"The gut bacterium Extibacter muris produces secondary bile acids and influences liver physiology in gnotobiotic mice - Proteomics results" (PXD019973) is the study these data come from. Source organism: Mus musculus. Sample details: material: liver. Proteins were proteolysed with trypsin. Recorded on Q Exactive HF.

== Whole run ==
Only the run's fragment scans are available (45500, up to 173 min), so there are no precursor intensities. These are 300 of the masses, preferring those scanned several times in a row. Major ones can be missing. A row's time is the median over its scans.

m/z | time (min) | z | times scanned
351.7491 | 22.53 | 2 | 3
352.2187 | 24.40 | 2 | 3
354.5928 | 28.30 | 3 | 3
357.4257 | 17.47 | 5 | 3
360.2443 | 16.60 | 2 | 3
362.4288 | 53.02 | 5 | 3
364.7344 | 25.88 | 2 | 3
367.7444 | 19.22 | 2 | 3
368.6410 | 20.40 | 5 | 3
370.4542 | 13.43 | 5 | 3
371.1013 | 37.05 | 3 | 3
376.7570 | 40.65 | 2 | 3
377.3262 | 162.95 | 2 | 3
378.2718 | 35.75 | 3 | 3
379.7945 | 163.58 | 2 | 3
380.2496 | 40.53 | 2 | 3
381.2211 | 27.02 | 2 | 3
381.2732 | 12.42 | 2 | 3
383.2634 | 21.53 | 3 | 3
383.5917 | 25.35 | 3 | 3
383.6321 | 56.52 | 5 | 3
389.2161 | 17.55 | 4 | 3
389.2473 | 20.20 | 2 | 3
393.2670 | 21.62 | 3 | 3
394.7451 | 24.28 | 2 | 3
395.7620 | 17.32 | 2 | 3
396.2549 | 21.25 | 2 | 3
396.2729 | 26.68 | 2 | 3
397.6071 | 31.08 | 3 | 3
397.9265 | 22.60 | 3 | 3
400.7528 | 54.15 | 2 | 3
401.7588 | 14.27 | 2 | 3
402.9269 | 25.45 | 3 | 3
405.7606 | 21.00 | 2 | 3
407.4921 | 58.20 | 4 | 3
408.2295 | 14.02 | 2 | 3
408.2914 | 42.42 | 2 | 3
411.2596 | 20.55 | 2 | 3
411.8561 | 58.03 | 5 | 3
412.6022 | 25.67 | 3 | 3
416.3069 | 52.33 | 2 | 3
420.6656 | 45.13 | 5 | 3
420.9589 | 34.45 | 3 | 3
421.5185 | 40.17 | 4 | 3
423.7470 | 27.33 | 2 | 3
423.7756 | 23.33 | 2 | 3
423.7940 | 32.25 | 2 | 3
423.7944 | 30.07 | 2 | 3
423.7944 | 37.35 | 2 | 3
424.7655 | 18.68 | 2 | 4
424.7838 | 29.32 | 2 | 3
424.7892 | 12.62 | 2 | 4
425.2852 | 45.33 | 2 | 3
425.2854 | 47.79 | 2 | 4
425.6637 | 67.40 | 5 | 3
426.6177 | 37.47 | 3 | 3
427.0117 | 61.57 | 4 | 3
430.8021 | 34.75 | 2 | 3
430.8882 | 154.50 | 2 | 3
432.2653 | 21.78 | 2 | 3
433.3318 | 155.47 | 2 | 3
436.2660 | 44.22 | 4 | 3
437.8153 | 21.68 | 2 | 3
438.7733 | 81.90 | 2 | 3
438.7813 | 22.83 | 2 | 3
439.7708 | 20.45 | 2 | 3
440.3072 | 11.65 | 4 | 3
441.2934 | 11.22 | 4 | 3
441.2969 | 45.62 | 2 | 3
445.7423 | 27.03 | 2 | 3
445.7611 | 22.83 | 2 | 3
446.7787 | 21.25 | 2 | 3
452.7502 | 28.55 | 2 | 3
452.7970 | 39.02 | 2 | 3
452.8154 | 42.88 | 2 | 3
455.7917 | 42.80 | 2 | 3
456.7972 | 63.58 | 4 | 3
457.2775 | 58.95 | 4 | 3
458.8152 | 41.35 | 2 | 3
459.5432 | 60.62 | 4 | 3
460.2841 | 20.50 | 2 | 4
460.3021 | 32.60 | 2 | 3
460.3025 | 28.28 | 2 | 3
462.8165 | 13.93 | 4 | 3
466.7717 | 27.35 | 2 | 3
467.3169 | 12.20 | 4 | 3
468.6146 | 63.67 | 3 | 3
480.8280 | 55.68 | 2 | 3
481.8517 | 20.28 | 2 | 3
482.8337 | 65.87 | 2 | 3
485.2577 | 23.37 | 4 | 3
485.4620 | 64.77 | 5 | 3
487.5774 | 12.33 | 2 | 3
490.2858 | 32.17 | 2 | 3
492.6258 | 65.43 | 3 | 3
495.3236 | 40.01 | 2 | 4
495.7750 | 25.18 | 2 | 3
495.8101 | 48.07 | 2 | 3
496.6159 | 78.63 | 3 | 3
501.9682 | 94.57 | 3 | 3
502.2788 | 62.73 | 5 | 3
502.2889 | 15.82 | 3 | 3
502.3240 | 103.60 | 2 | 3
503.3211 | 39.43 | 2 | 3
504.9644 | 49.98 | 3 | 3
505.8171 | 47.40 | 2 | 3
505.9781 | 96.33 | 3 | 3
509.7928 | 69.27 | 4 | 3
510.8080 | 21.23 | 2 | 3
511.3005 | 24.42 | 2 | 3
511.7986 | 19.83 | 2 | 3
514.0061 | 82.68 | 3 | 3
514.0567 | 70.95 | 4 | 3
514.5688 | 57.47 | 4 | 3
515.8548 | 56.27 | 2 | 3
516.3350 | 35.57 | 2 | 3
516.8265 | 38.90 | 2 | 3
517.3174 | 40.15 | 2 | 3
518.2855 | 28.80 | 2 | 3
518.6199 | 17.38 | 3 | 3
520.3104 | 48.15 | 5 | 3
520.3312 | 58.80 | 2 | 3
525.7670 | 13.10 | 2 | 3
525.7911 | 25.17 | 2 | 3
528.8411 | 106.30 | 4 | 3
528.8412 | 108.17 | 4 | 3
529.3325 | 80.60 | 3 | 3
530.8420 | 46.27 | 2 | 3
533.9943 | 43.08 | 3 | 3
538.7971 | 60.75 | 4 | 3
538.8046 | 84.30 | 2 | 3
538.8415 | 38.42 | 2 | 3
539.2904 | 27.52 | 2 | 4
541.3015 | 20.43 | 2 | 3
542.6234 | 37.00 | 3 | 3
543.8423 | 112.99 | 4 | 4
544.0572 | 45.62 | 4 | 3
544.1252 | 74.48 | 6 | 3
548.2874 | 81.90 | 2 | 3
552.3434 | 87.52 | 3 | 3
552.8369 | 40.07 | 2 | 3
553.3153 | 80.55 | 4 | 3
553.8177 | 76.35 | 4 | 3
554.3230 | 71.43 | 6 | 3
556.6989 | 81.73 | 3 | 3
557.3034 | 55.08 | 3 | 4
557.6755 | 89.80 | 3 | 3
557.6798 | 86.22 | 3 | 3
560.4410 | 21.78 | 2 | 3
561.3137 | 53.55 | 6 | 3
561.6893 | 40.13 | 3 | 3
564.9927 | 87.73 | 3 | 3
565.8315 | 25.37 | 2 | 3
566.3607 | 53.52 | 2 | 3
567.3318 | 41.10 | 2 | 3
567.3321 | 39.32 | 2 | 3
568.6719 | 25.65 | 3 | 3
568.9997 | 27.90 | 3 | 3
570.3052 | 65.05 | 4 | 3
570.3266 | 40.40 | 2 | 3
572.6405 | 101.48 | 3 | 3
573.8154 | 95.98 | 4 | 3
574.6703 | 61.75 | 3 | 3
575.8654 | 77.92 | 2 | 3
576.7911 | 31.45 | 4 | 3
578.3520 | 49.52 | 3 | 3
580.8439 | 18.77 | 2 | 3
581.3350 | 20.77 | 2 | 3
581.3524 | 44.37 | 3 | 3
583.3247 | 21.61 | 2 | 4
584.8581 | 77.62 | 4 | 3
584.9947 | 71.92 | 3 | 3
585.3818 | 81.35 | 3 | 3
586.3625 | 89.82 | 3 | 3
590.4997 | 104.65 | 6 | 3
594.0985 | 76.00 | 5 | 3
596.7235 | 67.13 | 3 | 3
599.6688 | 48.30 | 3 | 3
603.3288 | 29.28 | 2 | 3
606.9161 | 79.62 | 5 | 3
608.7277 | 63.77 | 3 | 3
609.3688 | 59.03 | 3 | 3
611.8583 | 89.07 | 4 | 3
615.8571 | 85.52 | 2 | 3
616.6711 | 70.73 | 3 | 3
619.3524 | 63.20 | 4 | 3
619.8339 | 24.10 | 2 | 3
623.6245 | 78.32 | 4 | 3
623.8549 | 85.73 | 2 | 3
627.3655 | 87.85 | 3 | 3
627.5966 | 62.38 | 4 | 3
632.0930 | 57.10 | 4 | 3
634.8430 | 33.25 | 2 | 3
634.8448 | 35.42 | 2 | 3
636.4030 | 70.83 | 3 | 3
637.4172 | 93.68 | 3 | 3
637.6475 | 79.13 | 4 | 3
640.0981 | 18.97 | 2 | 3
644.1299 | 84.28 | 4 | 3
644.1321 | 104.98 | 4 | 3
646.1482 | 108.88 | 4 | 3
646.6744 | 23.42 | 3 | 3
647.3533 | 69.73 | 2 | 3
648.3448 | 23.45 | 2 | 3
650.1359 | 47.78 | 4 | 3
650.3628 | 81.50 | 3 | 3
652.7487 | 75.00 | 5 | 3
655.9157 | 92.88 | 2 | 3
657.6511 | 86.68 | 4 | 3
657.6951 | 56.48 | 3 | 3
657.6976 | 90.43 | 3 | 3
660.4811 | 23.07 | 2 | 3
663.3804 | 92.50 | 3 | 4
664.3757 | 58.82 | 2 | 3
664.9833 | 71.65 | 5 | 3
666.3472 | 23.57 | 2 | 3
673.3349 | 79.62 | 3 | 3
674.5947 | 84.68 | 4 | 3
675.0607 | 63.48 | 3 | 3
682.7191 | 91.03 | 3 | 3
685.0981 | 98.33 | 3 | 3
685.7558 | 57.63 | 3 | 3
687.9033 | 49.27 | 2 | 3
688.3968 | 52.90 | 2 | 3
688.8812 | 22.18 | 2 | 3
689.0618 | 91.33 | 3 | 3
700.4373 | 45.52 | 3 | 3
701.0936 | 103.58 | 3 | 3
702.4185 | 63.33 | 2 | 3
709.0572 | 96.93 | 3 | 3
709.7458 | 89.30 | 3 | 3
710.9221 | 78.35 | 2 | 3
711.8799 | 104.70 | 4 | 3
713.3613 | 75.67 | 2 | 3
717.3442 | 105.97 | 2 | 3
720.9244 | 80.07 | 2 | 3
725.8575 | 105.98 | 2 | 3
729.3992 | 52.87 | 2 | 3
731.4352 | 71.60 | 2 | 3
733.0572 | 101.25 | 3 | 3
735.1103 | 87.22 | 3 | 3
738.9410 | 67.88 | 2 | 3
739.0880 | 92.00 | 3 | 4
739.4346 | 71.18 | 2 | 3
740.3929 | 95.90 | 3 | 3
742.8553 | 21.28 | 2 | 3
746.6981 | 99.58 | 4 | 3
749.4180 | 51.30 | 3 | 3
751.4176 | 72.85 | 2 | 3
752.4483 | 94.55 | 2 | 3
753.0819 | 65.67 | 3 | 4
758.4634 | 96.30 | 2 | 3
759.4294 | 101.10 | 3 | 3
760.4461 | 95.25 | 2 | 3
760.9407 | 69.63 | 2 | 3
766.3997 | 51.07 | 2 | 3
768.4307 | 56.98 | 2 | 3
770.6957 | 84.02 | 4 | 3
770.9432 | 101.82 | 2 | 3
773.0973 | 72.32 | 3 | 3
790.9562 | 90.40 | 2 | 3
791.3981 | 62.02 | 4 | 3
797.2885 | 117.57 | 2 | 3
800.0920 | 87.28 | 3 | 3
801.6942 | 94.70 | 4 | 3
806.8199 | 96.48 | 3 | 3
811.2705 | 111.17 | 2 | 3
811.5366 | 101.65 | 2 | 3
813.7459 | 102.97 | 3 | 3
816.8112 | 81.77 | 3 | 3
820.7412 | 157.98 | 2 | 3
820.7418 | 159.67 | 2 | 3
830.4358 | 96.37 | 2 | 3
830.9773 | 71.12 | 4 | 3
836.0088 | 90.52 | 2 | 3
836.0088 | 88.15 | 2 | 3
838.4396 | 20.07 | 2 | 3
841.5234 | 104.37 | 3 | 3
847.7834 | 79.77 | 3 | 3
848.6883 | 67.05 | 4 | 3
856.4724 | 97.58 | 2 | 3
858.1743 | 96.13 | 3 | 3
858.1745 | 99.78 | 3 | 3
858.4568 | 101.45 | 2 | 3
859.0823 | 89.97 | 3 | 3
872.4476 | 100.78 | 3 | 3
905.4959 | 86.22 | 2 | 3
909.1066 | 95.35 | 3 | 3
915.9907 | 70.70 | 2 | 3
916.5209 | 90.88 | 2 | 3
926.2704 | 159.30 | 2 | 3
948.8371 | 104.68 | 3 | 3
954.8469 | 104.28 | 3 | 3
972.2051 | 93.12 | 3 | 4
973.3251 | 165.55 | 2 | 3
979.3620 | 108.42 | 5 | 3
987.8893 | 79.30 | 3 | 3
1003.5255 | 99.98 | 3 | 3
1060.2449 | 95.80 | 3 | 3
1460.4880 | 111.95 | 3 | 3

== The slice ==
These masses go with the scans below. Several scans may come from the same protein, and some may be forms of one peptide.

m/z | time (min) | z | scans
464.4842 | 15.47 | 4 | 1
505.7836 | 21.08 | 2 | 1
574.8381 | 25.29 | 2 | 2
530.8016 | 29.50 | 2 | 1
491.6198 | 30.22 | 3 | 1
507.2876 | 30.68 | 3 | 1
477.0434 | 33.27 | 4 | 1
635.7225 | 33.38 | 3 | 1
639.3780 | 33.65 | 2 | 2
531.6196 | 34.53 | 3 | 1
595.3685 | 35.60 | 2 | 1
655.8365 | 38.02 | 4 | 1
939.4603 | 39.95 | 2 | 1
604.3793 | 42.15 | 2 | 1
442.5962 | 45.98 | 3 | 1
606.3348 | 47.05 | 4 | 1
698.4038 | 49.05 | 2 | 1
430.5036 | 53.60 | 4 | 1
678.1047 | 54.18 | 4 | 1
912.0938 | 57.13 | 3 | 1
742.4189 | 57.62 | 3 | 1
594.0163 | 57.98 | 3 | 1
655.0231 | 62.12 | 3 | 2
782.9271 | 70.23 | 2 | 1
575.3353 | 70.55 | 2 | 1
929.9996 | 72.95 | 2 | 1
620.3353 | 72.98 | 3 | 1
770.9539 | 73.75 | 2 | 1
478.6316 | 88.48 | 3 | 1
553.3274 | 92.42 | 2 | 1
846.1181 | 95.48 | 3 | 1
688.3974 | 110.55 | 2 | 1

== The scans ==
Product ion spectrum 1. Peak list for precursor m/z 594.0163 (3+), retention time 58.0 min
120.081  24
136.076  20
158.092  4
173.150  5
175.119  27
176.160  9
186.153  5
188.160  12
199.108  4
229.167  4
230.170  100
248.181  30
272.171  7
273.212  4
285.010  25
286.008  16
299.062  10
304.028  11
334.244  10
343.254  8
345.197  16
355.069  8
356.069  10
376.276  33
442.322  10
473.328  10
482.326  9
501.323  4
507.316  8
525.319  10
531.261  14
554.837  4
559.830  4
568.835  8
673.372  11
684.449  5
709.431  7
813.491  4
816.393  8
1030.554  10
Ions assigned: [(376.276, "y1 +K[+229.1629]"), (507.316, "y2 +M"), (482.326, "y4^2 +K[+229.1629]V"), (345.197, "b1 +[+229.1629]-D"), (531.261, "b3 +AD"), (816.393, "b6 +AVD"), (230.170, "cleaved tag")]
Leading candidate: [+229.1629]-DADAVDK[+229.1629]VMK[+229.1629] with an M+1 precursor
Confidence: secure, 99%

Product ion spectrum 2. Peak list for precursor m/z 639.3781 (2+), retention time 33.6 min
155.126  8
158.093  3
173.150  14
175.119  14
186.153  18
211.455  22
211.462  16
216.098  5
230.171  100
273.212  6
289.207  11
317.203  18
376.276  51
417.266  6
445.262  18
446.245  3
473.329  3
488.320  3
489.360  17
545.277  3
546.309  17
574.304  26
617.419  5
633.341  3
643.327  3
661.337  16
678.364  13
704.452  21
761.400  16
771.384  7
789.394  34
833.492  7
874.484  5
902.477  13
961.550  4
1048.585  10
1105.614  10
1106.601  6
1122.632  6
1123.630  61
Ions assigned: [(376.276, "y1 +K[+229.1629]"), (489.360, "y2 +I"), (617.419, "y3 +Q"), (704.452, "y4 +S"), (833.492, "y5 +E"), (961.550, "y6 +Q"), (317.203, "b1 +[+229.1629]-S"), (445.262, "b2 +Q"), (574.304, "b3 +E"), (661.337, "b4 +S"), (789.394, "b5 +Q"), (902.477, "b6 +I"), (643.327, "b4-H2O"), (771.384, "b5-H2O"), (289.207, "a1"), (417.266, "a2"), (546.309, "a3"), (633.341, "a4"), (761.400, "a5"), (874.484, "a6"), (216.098, "internal SQ"), (230.171, "cleaved tag")]
Leading candidate: [+229.1629]-SQESQIK[+229.1629]
Confidence: secure, 99%

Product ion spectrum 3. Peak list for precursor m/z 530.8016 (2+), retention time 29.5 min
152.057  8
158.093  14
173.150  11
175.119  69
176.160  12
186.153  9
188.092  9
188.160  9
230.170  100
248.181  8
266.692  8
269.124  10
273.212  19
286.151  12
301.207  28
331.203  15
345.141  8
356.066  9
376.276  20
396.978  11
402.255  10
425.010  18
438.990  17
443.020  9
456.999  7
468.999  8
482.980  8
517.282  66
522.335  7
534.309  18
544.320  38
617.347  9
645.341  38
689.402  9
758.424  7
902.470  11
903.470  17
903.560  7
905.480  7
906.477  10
Ions assigned: [(175.119, "y1 +R"), (544.320, "y4 +QLQ"), (301.207, "b1 +[+229.1629]-A"), (402.255, "b2 +T"), (517.282, "b3 +D"), (645.341, "b4 +Q"), (758.424, "b5 +L"), (158.093, "y1-NH3"), (286.151, "y2-NH3"), (273.212, "a1"), (617.347, "a4"), (345.141, "internal TDQ"), (230.170, "cleaved tag")]
Leading candidate: [+229.1629]-ATDQLQR
Confidence: secure, 99%

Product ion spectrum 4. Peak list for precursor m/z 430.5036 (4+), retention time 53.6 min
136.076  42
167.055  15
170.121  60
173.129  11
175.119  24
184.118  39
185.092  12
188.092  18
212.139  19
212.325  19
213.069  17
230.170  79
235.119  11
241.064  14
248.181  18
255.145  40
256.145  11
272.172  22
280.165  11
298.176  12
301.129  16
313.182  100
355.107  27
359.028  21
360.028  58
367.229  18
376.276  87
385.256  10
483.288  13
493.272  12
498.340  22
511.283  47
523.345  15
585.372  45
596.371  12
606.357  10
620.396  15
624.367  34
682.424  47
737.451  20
Ions assigned: [(175.119, "y1 +R"), (272.172, "y2 +P"), (385.256, "y3 +L"), (498.340, "y4 +L"), (585.372, "y5 +S"), (682.424, "y6 +P"), (367.229, "b1 +[+229.1629]-H"), (184.118, "b1^2"), (511.283, "b3 +GS"), (256.145, "b3^2"), (624.367, "b4 +I"), (737.451, "b5 +I"), (255.145, "y2-NH3"), (493.272, "b3-H2O"), (606.357, "b4-H2O"), (596.371, "a4"), (185.092, "internal PS"), (235.119, "internal HP"), (280.165, "internal PSL-H2O"), (298.176, "internal PSL"), (301.129, "internal YH"), (136.076, "immonium Y"), (230.170, "cleaved tag")]
Leading candidate: [+229.1629]-HGSIIYHPSLLPR
Confidence: secure, 99%

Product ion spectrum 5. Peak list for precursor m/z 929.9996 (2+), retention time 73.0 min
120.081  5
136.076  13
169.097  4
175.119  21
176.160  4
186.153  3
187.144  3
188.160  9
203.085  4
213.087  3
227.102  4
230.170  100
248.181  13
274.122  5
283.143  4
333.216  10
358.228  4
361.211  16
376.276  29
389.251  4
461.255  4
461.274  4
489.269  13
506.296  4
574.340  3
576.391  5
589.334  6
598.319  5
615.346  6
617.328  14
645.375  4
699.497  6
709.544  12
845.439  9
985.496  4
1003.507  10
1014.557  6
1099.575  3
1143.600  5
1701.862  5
Ions assigned: [(175.119, "y1 +R"), (389.251, "y3 +TL"), (615.346, "y5 +PE"), (1014.557, "y9"), (1143.600, "y10 +E"), (361.211, "b1 +[+229.1629]-M"), (489.269, "b2 +Q"), (617.328, "b3 +Q"), (845.439, "b5 +VE"), (1003.507, "b7 +AS"), (598.319, "y5-NH3"), (985.496, "b7-H2O"), (1099.575, "b8-NH3"), (333.216, "a1"), (461.274, "a2"), (589.334, "a3"), (230.170, "cleaved tag")]
Leading candidate: [+229.1629]-MQQVEASLQPETLR
Confidence: secure, 99%

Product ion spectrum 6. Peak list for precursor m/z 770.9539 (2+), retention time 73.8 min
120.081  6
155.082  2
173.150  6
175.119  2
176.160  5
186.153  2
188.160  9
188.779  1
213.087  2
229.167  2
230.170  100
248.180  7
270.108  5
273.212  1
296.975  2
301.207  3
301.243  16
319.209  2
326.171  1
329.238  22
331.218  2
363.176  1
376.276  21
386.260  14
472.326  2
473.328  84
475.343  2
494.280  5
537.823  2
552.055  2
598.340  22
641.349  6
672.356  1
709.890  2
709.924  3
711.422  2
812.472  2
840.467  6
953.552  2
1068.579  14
Ions assigned: [(376.276, "y1 +K[+229.1629]"), (473.328, "y2 +P"), (329.238, "b1 +[+229.1629]-V"), (386.260, "b2 +G"), (598.340, "b4 +PD"), (711.422, "b5 +L"), (840.467, "b6 +E"), (953.552, "b7 +L"), (1068.579, "b8 +D"), (812.472, "y5-H2O"), (301.243, "a1"), (155.082, "internal GP"), (213.087, "internal PD"), (270.108, "internal GPD"), (326.171, "internal PDL"), (230.170, "cleaved tag")]
Leading candidate: [+229.1629]-VGPDLELDPK[+229.1629]
Confidence: secure, 99%

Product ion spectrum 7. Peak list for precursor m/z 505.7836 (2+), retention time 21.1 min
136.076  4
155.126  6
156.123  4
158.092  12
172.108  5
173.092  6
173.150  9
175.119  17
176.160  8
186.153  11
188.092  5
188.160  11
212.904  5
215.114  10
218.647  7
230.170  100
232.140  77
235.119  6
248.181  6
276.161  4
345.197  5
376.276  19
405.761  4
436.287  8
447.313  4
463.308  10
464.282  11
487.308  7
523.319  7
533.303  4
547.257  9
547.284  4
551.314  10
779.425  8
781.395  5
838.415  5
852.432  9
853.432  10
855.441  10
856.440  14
Ions assigned: [(175.119, "y1 +R"), (232.140, "y2 +G"), (547.284, "y5 +SID"), (464.282, "b2 +[+229.1629]-PH"), (551.314, "b3 +S"), (779.425, "b5 +ID"), (158.092, "y1-NH3"), (215.114, "y2-NH3"), (533.303, "b3-H2O"), (436.287, "a2"), (523.319, "a3"), (230.170, "cleaved tag")]
Leading candidate: [+229.1629]-PHSIDGR
Confidence: probable, 95%

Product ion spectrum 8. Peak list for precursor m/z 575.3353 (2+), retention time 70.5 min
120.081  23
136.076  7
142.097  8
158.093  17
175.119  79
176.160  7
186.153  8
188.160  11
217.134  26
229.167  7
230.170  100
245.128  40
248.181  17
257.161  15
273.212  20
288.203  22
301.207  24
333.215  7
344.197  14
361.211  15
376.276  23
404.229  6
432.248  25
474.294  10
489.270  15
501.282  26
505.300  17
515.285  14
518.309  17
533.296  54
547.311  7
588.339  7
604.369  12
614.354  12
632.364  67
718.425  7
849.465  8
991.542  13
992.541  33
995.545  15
Ions assigned: [(175.119, "y1 +R"), (518.309, "y4 +PFV"), (718.425, "y6 +TV"), (849.465, "y7 +M"), (301.207, "b1 +[+229.1629]-A"), (432.248, "b2 +M"), (533.296, "b3 +T"), (632.364, "b4 +V"), (158.093, "y1-NH3"), (257.161, "y2-NH3"), (404.229, "y3-NH3"), (501.282, "y4-NH3"), (515.285, "b3-H2O"), (614.354, "b4-H2O"), (273.212, "a1"), (505.300, "a3"), (604.369, "a4"), (217.134, "internal PF-CO"), (245.128, "internal PF"), (344.197, "internal VPF"), (120.081, "immonium F"), (230.170, "cleaved tag")]
Leading candidate: [+229.1629]-AMTVPFVR
Confidence: secure, 99%

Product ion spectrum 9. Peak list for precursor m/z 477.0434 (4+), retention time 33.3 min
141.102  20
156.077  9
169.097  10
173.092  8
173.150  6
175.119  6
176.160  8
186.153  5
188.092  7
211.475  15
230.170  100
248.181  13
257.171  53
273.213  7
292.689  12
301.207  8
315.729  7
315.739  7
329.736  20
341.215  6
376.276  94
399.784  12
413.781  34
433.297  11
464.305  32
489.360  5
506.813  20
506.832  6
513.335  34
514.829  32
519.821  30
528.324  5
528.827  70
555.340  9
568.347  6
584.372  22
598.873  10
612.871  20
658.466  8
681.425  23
Ions assigned: [(376.276, "y1 +K[+229.1629]"), (513.335, "y2 +H"), (257.171, "y2^2"), (584.372, "y3 +A"), (292.689, "y3^2"), (681.425, "y4 +P"), (341.215, "y4^2"), (301.207, "b1 +[+229.1629]-A"), (658.466, "b2 +K[+229.1629]"), (329.736, "b2^2"), (413.781, "b4^2 +PA"), (528.827, "b6^2 +ET"), (612.871, "b8^2 +PA"), (519.821, "b6-H2O^2"), (568.347, "b7-H2O^2"), (273.213, "a1"), (141.102, "internal PA-CO"), (169.097, "internal PA"), (230.170, "cleaved tag")]
Leading candidate: [+229.1629]-AK[+229.1629]PAETPAPAHK[+229.1629]
Confidence: secure, 99%

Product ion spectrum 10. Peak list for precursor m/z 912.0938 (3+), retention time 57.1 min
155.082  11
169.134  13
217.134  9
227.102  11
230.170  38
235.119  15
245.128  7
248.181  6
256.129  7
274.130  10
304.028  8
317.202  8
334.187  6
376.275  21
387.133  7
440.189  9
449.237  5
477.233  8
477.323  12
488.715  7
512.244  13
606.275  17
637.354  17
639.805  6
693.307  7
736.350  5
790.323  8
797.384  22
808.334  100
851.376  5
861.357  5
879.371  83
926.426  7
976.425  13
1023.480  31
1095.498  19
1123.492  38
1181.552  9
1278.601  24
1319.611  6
Ions assigned: [(376.275, "y1 +K[+229.1629]"), (477.323, "y2 +T"), (637.354, "y3 +C[+57.0215]"), (797.384, "y4 +C[+57.0215]"), (926.426, "y5 +E"), (1023.480, "y6 +P"), (512.244, "y6^2"), (1181.552, "y8 +GT"), (1278.601, "y9 +P"), (639.805, "y9^2"), (317.202, "b1 +[+229.1629]-S"), (477.233, "b2 +C[+57.0215]"), (606.275, "b3 +E"), (693.307, "b4 +S"), (808.334, "b5 +D"), (879.371, "b6 +A"), (976.425, "b7 +P"), (1123.492, "b8 +F"), (1319.611, "b10 +PV"), (790.323, "b5-H2O"), (861.357, "b6-H2O"), (449.237, "a2"), (851.376, "a6"), (1095.498, "a8"), (155.082, "internal PG"), (217.134, "internal PF-CO"), (227.102, "internal PE"), (235.119, "internal HP"), (245.128, "internal PF"), (256.129, "internal PGT"), (334.187, "internal PVH"), (387.133, "internal PEC[+57.0215]"), (230.170, "cleaved tag")]
Leading candidate: [+229.1629]-SC[+57.0215]ESDAPFPVHPGTPEC[+57.0215]C[+57.0215]TK[+229.1629]
Confidence: secure, 99%

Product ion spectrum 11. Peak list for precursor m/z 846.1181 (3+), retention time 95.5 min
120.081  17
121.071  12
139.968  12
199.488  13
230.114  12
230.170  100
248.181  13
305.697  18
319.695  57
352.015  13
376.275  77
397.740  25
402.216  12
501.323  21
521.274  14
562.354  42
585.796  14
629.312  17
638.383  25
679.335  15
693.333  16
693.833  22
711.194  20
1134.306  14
Ions assigned: [(376.275, "y1 +K[+229.1629]"), (562.354, "y2 +W"), (501.323, "b3 +[+229.1629]-AVT"), (638.383, "b4 +H"), (319.695, "b4^2"), (397.740, "b6^2 +VG"), (693.333, "b11^2"), (120.081, "immonium F"), (230.170, "cleaved tag"), (693.833, "b11^2+i")]
Leading candidate: [+229.1629]-AVTHVGMDESEIIFVDWK[+229.1629] with an M+2 precursor
Confidence: probable, 90%

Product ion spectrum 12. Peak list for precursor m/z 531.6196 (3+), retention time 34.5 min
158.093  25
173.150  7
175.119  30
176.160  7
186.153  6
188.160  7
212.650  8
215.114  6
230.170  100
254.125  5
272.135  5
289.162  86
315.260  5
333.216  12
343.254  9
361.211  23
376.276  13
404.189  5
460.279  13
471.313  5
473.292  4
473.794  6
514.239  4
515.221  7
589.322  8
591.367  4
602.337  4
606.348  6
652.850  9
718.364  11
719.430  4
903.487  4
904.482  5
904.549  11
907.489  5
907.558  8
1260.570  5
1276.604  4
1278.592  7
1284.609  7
Ions assigned: [(175.119, "y1 +R"), (289.162, "y3 +GG"), (404.189, "y4 +D"), (361.211, "b1 +[+229.1629]-M"), (460.279, "b2 +V"), (589.322, "b3 +E"), (473.794, "b4^2 +K[+229.1629]"), (652.850, "b7^2 +DQD"), (158.093, "y1-NH3"), (215.114, "y2-NH3"), (272.135, "y3-NH3"), (514.239, "y5-H2O"), (515.221, "y5-NH3"), (333.216, "a1"), (473.292, "internal K[+229.1629]D"), (602.337, "internal EK[+229.1629]D"), (230.170, "cleaved tag")]
Leading candidate: [+229.1629]-MVEK[+229.1629]DQDGGR
Confidence: secure, 99%

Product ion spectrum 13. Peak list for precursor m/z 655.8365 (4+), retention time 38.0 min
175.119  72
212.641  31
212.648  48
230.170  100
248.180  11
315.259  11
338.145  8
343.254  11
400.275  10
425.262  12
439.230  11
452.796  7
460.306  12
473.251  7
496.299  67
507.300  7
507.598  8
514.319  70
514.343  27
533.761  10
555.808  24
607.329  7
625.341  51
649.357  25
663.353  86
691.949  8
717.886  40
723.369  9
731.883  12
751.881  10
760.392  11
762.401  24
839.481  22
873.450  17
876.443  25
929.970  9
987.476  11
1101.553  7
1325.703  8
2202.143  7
Ions assigned: [(175.119, "y1 +R"), (425.262, "y3 +HL"), (496.299, "y4 +A"), (625.341, "y5 +E"), (762.401, "y6 +H"), (876.443, "y7 +N"), (1101.553, "y9 +PQ"), (343.254, "b1 +[+229.1629]-I"), (400.275, "b2 +G"), (514.319, "b3 +N"), (839.481, "b6 +PLD"), (555.808, "b8^2 +RD"), (1325.703, "b10 +TN"), (663.353, "b10^2"), (731.883, "b11^2 +H"), (760.392, "b12^2 +G"), (929.970, "b15^2 +PQN"), (607.329, "y5-H2O"), (987.476, "y8-NH3"), (723.369, "b11-NH3^2"), (751.881, "b12-NH3^2"), (315.259, "a1"), (338.145, "internal HEA"), (230.170, "cleaved tag")]
Leading candidate: [+229.1629]-IGNPLDRDTNHGPQNHEAHLR
Confidence: secure, 99%

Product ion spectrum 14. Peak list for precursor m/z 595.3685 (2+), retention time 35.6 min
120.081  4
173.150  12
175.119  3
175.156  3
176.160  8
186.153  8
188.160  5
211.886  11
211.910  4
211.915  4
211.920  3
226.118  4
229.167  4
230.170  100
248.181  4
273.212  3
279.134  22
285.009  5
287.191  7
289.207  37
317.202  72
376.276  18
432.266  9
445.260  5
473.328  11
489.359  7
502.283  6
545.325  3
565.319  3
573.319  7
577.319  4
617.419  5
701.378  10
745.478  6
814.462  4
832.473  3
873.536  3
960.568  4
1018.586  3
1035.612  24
Ions assigned: [(376.276, "y1 +K[+229.1629]"), (489.359, "y2 +L"), (617.419, "y3 +Q"), (745.478, "y5 +GA"), (873.536, "y6 +Q"), (317.202, "b1 +[+229.1629]-S"), (445.260, "b2 +Q"), (502.283, "b3 +G"), (573.319, "b4 +A"), (701.378, "b5 +Q"), (814.462, "b6 +L"), (289.207, "a1"), (545.325, "a4"), (230.170, "cleaved tag")]
Leading candidate: [+229.1629]-SQGAQLK[+229.1629]
Confidence: secure, 99%

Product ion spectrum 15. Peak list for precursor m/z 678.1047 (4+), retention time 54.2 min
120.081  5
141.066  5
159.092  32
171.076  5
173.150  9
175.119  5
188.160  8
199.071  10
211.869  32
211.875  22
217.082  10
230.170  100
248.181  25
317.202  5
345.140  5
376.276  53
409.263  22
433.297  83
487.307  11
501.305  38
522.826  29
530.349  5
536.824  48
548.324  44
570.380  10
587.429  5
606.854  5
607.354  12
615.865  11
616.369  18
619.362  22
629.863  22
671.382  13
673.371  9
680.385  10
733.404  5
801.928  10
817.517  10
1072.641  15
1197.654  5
Ions assigned: [(376.276, "y1 +K[+229.1629]"), (433.297, "y2 +G"), (548.324, "y3 +N[+0.9840]"), (619.362, "y4 +A"), (733.404, "y5 +N"), (587.429, "b1 +[+229.1629]-K[+229.1629]"), (817.517, "b3 +TE"), (409.263, "b3^2"), (501.305, "b5^2 +PS"), (1072.641, "b6 +A"), (536.824, "b6^2"), (629.863, "b7^2 +W"), (680.385, "b8^2 +T"), (801.928, "b10^2 +QD"), (671.382, "b8-H2O^2"), (199.071, "internal DT-H2O"), (217.082, "internal DT"), (345.140, "internal TQD"), (159.092, "immonium W"), (230.170, "cleaved tag")]
Leading candidate: [+229.1629]-K[+229.1629]TEPSAWTQDTGDTNAN[+0.9840]GK[+229.1629]
Confidence: secure, 99%

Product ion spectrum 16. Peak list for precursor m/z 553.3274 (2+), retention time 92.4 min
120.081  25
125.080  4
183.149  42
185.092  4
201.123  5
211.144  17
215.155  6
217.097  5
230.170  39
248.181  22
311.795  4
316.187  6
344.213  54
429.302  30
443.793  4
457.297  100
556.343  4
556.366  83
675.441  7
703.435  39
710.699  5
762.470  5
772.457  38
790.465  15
Ions assigned: [(316.187, "y3 +PLS"), (344.213, "b1 +[+229.1629]-N"), (457.297, "b2 +I"), (556.366, "b3 +V"), (703.435, "b4 +F"), (790.465, "b5 +S"), (201.123, "y2-H2O"), (772.457, "b5-H2O"), (429.302, "a2"), (675.441, "a4"), (762.470, "a5"), (183.149, "internal PL-CO"), (185.092, "internal SP"), (211.144, "internal PL"), (120.081, "immonium F"), (230.170, "cleaved tag")]
Leading candidate: [+229.1629]-NIVFSPLS
Confidence: secure, 98%

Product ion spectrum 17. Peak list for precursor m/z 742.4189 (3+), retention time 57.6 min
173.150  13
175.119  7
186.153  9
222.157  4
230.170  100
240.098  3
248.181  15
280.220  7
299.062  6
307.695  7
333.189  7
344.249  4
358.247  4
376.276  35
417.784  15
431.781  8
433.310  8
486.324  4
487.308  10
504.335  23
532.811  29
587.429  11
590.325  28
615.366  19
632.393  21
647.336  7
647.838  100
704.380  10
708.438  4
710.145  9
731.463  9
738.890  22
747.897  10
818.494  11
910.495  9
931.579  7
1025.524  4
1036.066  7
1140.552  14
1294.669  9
Ions assigned: [(376.276, "y1 +K[+229.1629]"), (504.335, "y2 +Q"), (632.393, "y3 +Q"), (731.463, "y4 +V"), (818.494, "y5 +S"), (931.579, "y6 +L"), (587.429, "b1 +[+229.1629]-K[+229.1629]"), (358.247, "b2^2 +Q"), (431.781, "b3^2 +F"), (532.811, "b5^2 +SD"), (590.325, "b6^2 +D"), (1294.669, "b7 +D"), (647.838, "b7^2"), (704.380, "b8^2 +L"), (747.897, "b9^2 +S"), (486.324, "y2-H2O"), (487.308, "y2-NH3"), (615.366, "y3-NH3"), (738.890, "b9-H2O^2"), (230.170, "cleaved tag")]
Leading candidate: [+229.1629]-K[+229.1629]QFSDDDLSVQQK[+229.1629]
Confidence: secure, 99%

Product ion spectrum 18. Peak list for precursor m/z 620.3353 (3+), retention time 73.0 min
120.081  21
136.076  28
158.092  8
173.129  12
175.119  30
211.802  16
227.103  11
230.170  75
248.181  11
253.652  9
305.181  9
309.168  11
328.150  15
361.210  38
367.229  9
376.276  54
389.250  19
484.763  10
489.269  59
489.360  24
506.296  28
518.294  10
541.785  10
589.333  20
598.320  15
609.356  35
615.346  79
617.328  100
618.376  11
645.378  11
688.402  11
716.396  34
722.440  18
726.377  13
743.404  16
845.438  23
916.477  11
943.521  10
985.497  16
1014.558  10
Same neutral mass as scan 5, in a different charge state and at about the same time. The peaks in common include that scan's b1, b2, b3, b5, y1, y3, y5 and y9.
Ions assigned: [(175.119, "y1 +R"), (389.250, "y3 +TL"), (518.294, "y4 +E"), (615.346, "y5 +P"), (743.404, "y6 +Q"), (943.521, "y8 +SL"), (1014.558, "y9 +A"), (361.210, "b1 +[+229.1629]-M"), (489.269, "b2 +Q"), (617.328, "b3 +Q"), (716.396, "b4 +V"), (845.438, "b5 +E"), (916.477, "b6 +A"), (158.092, "y1-NH3"), (598.320, "y5-NH3"), (726.377, "y6-NH3"), (985.497, "b7-H2O"), (589.333, "a3"), (688.402, "a4"), (227.103, "internal PE"), (328.150, "internal PET"), (230.170, "cleaved tag")]
Leading candidate: [+229.1629]-MQQVEASLQPETLR
Confidence: secure, 99%

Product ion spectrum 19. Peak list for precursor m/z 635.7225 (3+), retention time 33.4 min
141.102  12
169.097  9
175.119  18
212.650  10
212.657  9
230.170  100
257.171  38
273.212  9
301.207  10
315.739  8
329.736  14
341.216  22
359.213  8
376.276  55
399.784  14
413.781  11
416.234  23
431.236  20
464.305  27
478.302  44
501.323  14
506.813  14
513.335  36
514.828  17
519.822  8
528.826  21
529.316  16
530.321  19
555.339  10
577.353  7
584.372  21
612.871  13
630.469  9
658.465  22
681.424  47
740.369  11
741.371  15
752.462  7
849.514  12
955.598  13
The same neutral mass as scan 9, in a different charge state and at about the same time. Recurring here: scan 9's b6^2, b8^2, y1, y2, y2^2, y3, y4 and y4^2.
Ions assigned: [(376.276, "y1 +K[+229.1629]"), (513.335, "y2 +H"), (257.171, "y2^2"), (584.372, "y3 +A"), (681.424, "y4 +P"), (341.216, "y4^2"), (752.462, "y5 +A"), (849.514, "y6 +P"), (301.207, "b1 +[+229.1629]-A"), (658.465, "b2 +K[+229.1629]"), (329.736, "b2^2"), (413.781, "b4^2 +PA"), (955.598, "b5 +E"), (478.302, "b5^2"), (528.826, "b6^2 +T"), (577.353, "b7^2 +P"), (612.871, "b8^2 +A"), (519.822, "b6-H2O^2"), (273.212, "a1"), (630.469, "a2"), (141.102, "internal PA-CO"), (169.097, "internal PA"), (230.170, "cleaved tag")]
Leading candidate: [+229.1629]-AK[+229.1629]PAETPAPAHK[+229.1629]
Confidence: secure, 99%

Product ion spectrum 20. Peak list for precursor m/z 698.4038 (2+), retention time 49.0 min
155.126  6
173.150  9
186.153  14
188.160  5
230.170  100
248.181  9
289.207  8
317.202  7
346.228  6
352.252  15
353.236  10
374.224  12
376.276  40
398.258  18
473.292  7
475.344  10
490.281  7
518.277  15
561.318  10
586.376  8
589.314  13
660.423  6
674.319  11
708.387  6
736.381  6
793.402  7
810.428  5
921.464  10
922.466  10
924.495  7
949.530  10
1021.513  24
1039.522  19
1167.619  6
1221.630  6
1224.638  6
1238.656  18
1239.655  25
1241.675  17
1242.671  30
Ions assigned: [(376.276, "y1 +K[+229.1629]"), (475.344, "y2 +V"), (660.423, "y4 +GQ"), (317.202, "b1 +[+229.1629]-S"), (374.224, "b2 +G"), (518.277, "b4 +GS"), (589.314, "b5 +A"), (736.381, "b6 +F"), (793.402, "b7 +G"), (921.464, "b8 +Q"), (586.376, "y3-NH3"), (289.207, "a1"), (346.228, "a2"), (490.281, "a4"), (561.318, "a5"), (708.387, "a6"), (230.170, "cleaved tag"), (922.466, "b8+i")]
Leading candidate: [+229.1629]-SGGSAFGQVK[+229.1629]
Confidence: secure, 99%

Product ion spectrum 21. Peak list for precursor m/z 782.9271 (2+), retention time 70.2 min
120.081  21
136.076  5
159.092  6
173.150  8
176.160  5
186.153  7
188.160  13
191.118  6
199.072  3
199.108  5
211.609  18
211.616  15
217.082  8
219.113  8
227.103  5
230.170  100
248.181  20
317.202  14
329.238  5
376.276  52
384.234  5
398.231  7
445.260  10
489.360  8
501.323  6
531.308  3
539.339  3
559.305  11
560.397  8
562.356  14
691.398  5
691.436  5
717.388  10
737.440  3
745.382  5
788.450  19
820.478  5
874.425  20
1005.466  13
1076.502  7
Ions assigned: [(376.276, "y1 +K[+229.1629]"), (489.360, "y2 +I"), (560.397, "y3 +A"), (691.436, "y4 +M"), (820.478, "y5 +E"), (317.202, "b1 +[+229.1629]-S"), (445.260, "b2 +Q"), (559.305, "b3 +N"), (745.382, "b4 +W"), (874.425, "b5 +E"), (1005.466, "b6 +M"), (1076.502, "b7 +A"), (531.308, "a3"), (717.388, "a4"), (159.092, "immonium W"), (230.170, "cleaved tag")]
Leading candidate: [+229.1629]-SQNWEMAIK[+229.1629]
Confidence: probable, 90%

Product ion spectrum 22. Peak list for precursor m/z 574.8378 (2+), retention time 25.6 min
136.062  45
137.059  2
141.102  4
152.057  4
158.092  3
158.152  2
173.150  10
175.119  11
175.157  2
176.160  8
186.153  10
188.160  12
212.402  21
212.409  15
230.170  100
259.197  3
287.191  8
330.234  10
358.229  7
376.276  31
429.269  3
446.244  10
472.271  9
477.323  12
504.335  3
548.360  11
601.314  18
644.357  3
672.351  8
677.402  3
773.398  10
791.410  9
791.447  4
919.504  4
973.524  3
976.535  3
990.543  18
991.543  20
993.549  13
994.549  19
Ions assigned: [(376.276, "y1 +K[+229.1629]"), (477.323, "y2 +T"), (548.360, "y3 +A"), (677.402, "y4 +E"), (791.447, "y5 +N"), (287.191, "b1 +[+229.1629]-G"), (358.229, "b2 +A"), (472.271, "b3 +N"), (601.314, "b4 +E"), (672.351, "b5 +A"), (773.398, "b6 +T"), (259.197, "a1"), (330.234, "a2"), (644.357, "a5"), (230.170, "cleaved tag")]
Leading candidate: [+229.1629]-GANEATK[+229.1629]
Confidence: secure, 99%

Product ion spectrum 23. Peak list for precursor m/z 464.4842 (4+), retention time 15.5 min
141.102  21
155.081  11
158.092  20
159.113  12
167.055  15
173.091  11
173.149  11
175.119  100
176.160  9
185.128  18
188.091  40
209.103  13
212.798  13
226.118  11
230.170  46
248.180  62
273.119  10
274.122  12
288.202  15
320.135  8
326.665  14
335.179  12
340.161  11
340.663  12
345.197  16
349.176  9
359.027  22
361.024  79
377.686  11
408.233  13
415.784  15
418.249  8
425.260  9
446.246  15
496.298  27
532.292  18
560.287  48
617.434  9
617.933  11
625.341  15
Against scan 13, the neutral mass is about 765.41 Da lighter. The peaks in common include scan 13's y1, y3, y4 and y5. Shifted by that mass, divided by the ion's charge: scan 13's b10 to 560.287 (b3 here), b11^2 to 349.176 (b4^2 here), b12^2 to 377.686 (b5^2 here).
Ions assigned: [(175.119, "y1 +R"), (288.202, "y2 +L"), (425.260, "y3 +H"), (496.298, "y4 +A"), (625.341, "y5 +E"), (345.197, "b1 +[+229.1629]-D"), (446.246, "b2 +T"), (560.287, "b3 +N"), (349.176, "b4^2 +H"), (377.686, "b5^2 +G"), (158.092, "y1-NH3"), (408.233, "y3-NH3"), (340.663, "b4-NH3^2"), (418.249, "a2"), (532.292, "a3"), (155.081, "internal GP"), (209.103, "internal AH"), (226.118, "internal PQ"), (340.161, "internal PQN"), (230.170, "cleaved tag")]
Leading candidate: [+229.1629]-DTNHGPQNHEAHLR
Confidence: secure, 99%

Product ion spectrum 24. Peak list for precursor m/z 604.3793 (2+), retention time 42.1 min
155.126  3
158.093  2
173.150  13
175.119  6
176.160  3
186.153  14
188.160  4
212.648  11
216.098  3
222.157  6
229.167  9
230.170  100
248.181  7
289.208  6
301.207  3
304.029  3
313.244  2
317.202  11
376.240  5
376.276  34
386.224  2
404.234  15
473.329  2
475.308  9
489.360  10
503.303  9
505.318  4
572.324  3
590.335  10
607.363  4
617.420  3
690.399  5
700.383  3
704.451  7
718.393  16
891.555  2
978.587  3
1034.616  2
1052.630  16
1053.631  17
Ions assigned: [(376.276, "y1 +K[+229.1629]"), (489.360, "y2 +I"), (617.420, "y3 +Q"), (704.451, "y4 +S"), (317.202, "b1 +[+229.1629]-S"), (404.234, "b2 +S"), (503.303, "b3 +V"), (590.335, "b4 +S"), (718.393, "b5 +Q"), (386.224, "b2-H2O"), (572.324, "b4-H2O"), (700.383, "b5-H2O"), (289.208, "a1"), (376.240, "a2"), (475.308, "a3"), (690.399, "a5"), (230.170, "cleaved tag")]
Leading candidate: [+229.1629]-SSVSQIK[+229.1629] with an M+1 precursor
Confidence: secure, 99%

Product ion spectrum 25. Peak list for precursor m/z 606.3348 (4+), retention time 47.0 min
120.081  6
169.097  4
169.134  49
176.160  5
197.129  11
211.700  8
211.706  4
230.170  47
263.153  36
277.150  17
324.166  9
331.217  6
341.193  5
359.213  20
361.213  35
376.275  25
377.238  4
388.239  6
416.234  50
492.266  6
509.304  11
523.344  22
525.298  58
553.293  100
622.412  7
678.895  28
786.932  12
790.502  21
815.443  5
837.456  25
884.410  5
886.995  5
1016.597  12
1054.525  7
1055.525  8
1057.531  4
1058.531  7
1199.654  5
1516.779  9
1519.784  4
Ions assigned: [(376.275, "y1 +K[+229.1629]"), (523.344, "y2 +F"), (622.412, "y3 +V"), (790.502, "y5 +PA"), (1016.597, "y7 +PE"), (678.895, "y10^2 +PSR"), (786.932, "y12^2 +SE"), (837.456, "y13^2 +T"), (886.995, "y14^2 +V"), (359.213, "b1 +[+229.1629]-E"), (416.234, "b2 +G"), (553.293, "b3 +H"), (277.150, "b3^2"), (331.217, "a1"), (388.239, "a2"), (525.298, "a3"), (169.097, "internal PA"), (169.134, "internal PV-CO"), (197.129, "internal PV"), (341.193, "internal PSR"), (120.081, "immonium F"), (230.170, "cleaved tag")]
Leading candidate: [+229.1629]-EGHPVTSEPSRPEPAVFK[+229.1629]
Confidence: secure, 99%

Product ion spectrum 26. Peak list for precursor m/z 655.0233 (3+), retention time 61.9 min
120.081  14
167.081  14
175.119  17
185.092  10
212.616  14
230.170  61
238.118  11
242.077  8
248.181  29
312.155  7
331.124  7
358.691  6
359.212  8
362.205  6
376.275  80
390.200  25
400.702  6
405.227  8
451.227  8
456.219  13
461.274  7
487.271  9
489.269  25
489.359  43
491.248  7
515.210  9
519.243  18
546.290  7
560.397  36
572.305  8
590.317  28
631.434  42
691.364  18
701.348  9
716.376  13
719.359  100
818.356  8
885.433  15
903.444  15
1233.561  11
Ions assigned: [(376.275, "y1 +K[+229.1629]"), (489.359, "y2 +I"), (560.397, "y3 +A"), (631.434, "y4 +A"), (390.200, "b1 +[+229.1629]-C[+57.0215]"), (489.269, "b2 +V"), (590.317, "b3 +T"), (719.359, "b4 +E"), (903.444, "b6 +PS"), (1233.561, "b10"), (572.305, "b3-H2O"), (701.348, "b4-H2O"), (885.433, "b6-H2O"), (362.205, "a1"), (461.274, "a2"), (691.364, "a4"), (167.081, "internal PS-H2O"), (185.092, "internal PS"), (331.124, "internal AGSD"), (515.210, "internal PSAGSD"), (230.170, "cleaved tag")]
Leading candidate: [+229.1629]-C[+57.0215]VTEPSAGSDVAAIK[+229.1629]
Confidence: secure, 99%

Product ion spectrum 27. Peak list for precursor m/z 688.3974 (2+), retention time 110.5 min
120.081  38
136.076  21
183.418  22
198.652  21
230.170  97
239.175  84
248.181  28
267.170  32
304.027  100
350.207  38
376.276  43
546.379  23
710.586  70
Ions assigned: none made
Leading candidate: no confident match

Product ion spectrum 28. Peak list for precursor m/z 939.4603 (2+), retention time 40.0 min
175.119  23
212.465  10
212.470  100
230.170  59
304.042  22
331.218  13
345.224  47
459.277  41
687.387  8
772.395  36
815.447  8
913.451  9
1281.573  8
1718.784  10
Ions assigned: [(175.119, "y1 +R"), (345.224, "y3 +AV"), (772.395, "y7"), (331.218, "b1 +[+229.1629]-T"), (459.277, "b2 +Q"), (687.387, "b4 +VE"), (815.447, "b5 +Q"), (230.170, "cleaved tag")]
Leading candidate: [+229.1629]-TQVEQC[+57.0215]EPTNDAVR with an M+2 precursor
Confidence: secure, 99%

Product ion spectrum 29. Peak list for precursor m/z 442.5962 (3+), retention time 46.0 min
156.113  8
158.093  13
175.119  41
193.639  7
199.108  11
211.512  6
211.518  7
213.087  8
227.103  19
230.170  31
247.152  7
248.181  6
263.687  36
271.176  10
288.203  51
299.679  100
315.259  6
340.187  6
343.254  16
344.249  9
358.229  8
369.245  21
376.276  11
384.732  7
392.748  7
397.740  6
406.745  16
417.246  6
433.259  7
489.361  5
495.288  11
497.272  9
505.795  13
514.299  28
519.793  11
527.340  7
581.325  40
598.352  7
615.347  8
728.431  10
Ions assigned: [(175.119, "y1 +R"), (288.203, "y2 +L"), (417.246, "y3 +E"), (514.299, "y4 +P"), (615.347, "y5 +T"), (728.431, "y6 +I"), (193.639, "b1^2 +[+229.1629]-R"), (598.352, "b3 +PD"), (299.679, "b3^2"), (406.745, "b5^2 +IT"), (519.793, "b7^2 +PE"), (158.093, "y1-NH3"), (271.176, "y2-NH3"), (497.272, "y4-NH3"), (581.325, "b3-NH3"), (397.740, "b5-H2O^2"), (199.108, "internal TP"), (213.087, "internal PD"), (227.103, "internal PE"), (340.187, "internal PEL"), (230.170, "cleaved tag")]
Leading candidate: [+229.1629]-RPDITPELR
Confidence: secure, 99%

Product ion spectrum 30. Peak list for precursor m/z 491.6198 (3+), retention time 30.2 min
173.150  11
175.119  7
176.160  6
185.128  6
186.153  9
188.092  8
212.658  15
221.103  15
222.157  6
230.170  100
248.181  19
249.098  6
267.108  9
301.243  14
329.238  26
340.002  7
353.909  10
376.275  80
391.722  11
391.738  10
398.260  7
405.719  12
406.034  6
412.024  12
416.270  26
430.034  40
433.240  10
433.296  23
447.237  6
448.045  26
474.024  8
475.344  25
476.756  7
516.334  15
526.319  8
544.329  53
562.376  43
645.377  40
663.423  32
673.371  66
Ions assigned: [(376.275, "y1 +K[+229.1629]"), (475.344, "y2 +V"), (562.376, "y3 +S"), (663.423, "y4 +T"), (329.238, "b1 +[+229.1629]-V"), (416.270, "b2 +S"), (544.329, "b3 +Q"), (673.371, "b4 +E"), (405.719, "b5^2 +H"), (391.738, "y5-H2O^2"), (398.260, "b2-H2O"), (526.319, "b3-H2O"), (447.237, "b6-H2O^2"), (301.243, "a1"), (516.334, "a3"), (645.377, "a4"), (249.098, "internal EH-H2O"), (267.108, "internal EH"), (230.170, "cleaved tag")]
Leading candidate: [+229.1629]-VSQEHTSVK[+229.1629]
Confidence: secure, 99%

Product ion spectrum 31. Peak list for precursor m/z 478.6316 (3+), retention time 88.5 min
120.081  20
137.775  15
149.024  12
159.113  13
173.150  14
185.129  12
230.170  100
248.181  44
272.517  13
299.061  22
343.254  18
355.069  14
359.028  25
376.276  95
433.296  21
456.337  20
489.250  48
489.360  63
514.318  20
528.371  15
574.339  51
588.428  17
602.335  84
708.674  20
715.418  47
Ions assigned: [(376.276, "y1 +K[+229.1629]"), (489.360, "y2 +L"), (588.428, "y3 +V"), (489.250, "b3 +[+229.1629]-DSG"), (602.335, "b4 +I"), (715.418, "b5 +L"), (574.339, "a4"), (230.170, "cleaved tag")]
Leading candidate: [+229.1629]-DSGILMVLK[+229.1629]
Confidence: secure, 99%

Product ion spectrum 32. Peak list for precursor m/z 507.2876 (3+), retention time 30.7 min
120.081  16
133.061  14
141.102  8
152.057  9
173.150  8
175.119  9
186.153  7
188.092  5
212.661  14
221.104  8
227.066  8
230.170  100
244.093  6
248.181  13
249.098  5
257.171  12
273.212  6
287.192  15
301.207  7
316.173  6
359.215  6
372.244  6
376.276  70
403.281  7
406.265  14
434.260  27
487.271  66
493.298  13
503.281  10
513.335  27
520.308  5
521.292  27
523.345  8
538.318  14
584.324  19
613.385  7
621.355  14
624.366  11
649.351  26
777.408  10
Ions assigned: [(376.276, "y1 +K[+229.1629]"), (513.335, "y2 +H"), (257.171, "y2^2"), (287.192, "b1 +[+229.1629]-G"), (434.260, "b2 +F"), (521.292, "b3 +S"), (649.351, "b4 +Q"), (777.408, "b5 +Q"), (624.366, "y3-NH3"), (503.281, "b3-H2O"), (406.265, "a2"), (493.298, "a3"), (621.355, "a4"), (120.081, "immonium F"), (230.170, "cleaved tag")]
Leading candidate: [+229.1629]-GFSQQTQHK[+229.1629] with an M+1 precursor
Confidence: secure, 99%

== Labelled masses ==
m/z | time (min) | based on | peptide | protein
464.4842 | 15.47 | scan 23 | [+229.1629]-DTNHGPQNHEAHLR | Aldh1l1
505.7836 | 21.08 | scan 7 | [+229.1629]-PHSIDGR | Hnrnpa2b1 (or a close relative)
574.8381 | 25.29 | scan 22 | [+229.1629]-GANEATK[+229.1629] | Snu13
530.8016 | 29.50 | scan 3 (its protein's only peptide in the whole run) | [+229.1629]-ATDQLQR | Stx12 (rests on one peptide)
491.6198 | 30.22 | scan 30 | [+229.1629]-VSQEHTSVK[+229.1629] | Semg1
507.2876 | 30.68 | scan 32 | [+229.1629]-GFSQQTQHK[+229.1629] with an M+1 precursor | Semg1
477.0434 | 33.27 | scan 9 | [+229.1629]-AK[+229.1629]PAETPAPAHK[+229.1629] | Dlst
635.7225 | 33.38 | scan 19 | [+229.1629]-AK[+229.1629]PAETPAPAHK[+229.1629] | Dlst
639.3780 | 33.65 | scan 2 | [+229.1629]-SQESQIK[+229.1629] | Semg1
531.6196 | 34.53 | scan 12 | [+229.1629]-MVEK[+229.1629]DQDGGR | Rps19
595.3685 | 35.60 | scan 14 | [+229.1629]-SQGAQLK[+229.1629] | Semg1
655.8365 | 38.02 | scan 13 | [+229.1629]-IGNPLDRDTNHGPQNHEAHLR | Aldh1l1
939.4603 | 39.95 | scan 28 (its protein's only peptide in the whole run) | [+229.1629]-TQVEQC[+57.0215]EPTNDAVR with an M+2 precursor | Gys2 (rests on one peptide)
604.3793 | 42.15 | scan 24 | [+229.1629]-SSVSQIK[+229.1629] with an M+1 precursor | Semg1
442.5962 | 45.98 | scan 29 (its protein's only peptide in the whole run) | [+229.1629]-RPDITPELR | Orm1 (or a close relative) (rests on one peptide)
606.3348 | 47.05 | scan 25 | [+229.1629]-EGHPVTSEPSRPEPAVFK[+229.1629] | Tst
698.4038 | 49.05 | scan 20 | [+229.1629]-SGGSAFGQVK[+229.1629] | Semg1
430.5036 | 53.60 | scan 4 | [+229.1629]-HGSIIYHPSLLPR | Aldh1l1 (or a close relative)
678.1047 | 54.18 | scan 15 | [+229.1629]-K[+229.1629]TEPSAWTQDTGDTNAN[+0.9840]GK[+229.1629] | Mtdh
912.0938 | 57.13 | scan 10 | [+229.1629]-SC[+57.0215]ESDAPFPVHPGTPEC[+57.0215]C[+57.0215]TK[+229.1629] | Gc
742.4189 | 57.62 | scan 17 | [+229.1629]-K[+229.1629]QFSDDDLSVQQK[+229.1629] | Semg1
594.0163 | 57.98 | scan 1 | [+229.1629]-DADAVDK[+229.1629]VMK[+229.1629] with an M+1 precursor | S100a1
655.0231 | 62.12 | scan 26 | [+229.1629]-C[+57.0215]VTEPSAGSDVAAIK[+229.1629] | Acadm
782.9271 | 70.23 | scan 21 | [+229.1629]-SQNWEMAIK[+229.1629] | Ppid
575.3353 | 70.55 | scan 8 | [+229.1629]-AMTVPFVR | Hadha
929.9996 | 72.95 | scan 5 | [+229.1629]-MQQVEASLQPETLR | Serpina3k (or a close relative)
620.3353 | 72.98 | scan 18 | [+229.1629]-MQQVEASLQPETLR | Serpina3k (or a close relative)
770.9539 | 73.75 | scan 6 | [+229.1629]-VGPDLELDPK[+229.1629] | Tnks1bp1
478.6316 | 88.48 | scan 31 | [+229.1629]-DSGILMVLK[+229.1629] | Cmc1
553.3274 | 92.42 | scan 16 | [+229.1629]-NIVFSPLS | Serpina3k (or a close relative)
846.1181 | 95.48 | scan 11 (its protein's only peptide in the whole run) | [+229.1629]-AVTHVGMDESEIIFVDWK[+229.1629] with an M+2 precursor | Orm1 (or a close relative) (rests on one peptide)
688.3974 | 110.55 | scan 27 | unassigned | -

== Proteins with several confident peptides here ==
- Scans 2, 14, 17, 20, 24, 30 and 32: 7 peptides of Svs2 protein (Semg1, Q3B802). These scans cover residues 84-92, 107-113, 126-142, 235-241, 275-283 and 296-308 of its 409 residues.
- Scans 4, 13 and 23: 3 peptides of Cytosolic 10-formyltetrahydrofolate dehydrogenase (Aldh1l1, Q8R0Y6). These scans cover residues 100-112 and 736-756 of its 902 residues. 1 of the peptides could also come from a close relative.
- Scans 5, 16 and 18: 2 peptides of Serine (or cysteine) peptidase inhibitor, clade A, member 3K (Serpina3k, A0A0R4J0I1). These scans cover residues 71-78 and 283-296 of its 418 residues. Each could also come from a close relative.
- Scans 11 and 29: 2 peptides of Alpha-1-acid glycoprotein 1 (Orm1, Q60590). These scans cover residues 149-157 and 163-180 of its 207 residues. Each could also come from a close relative.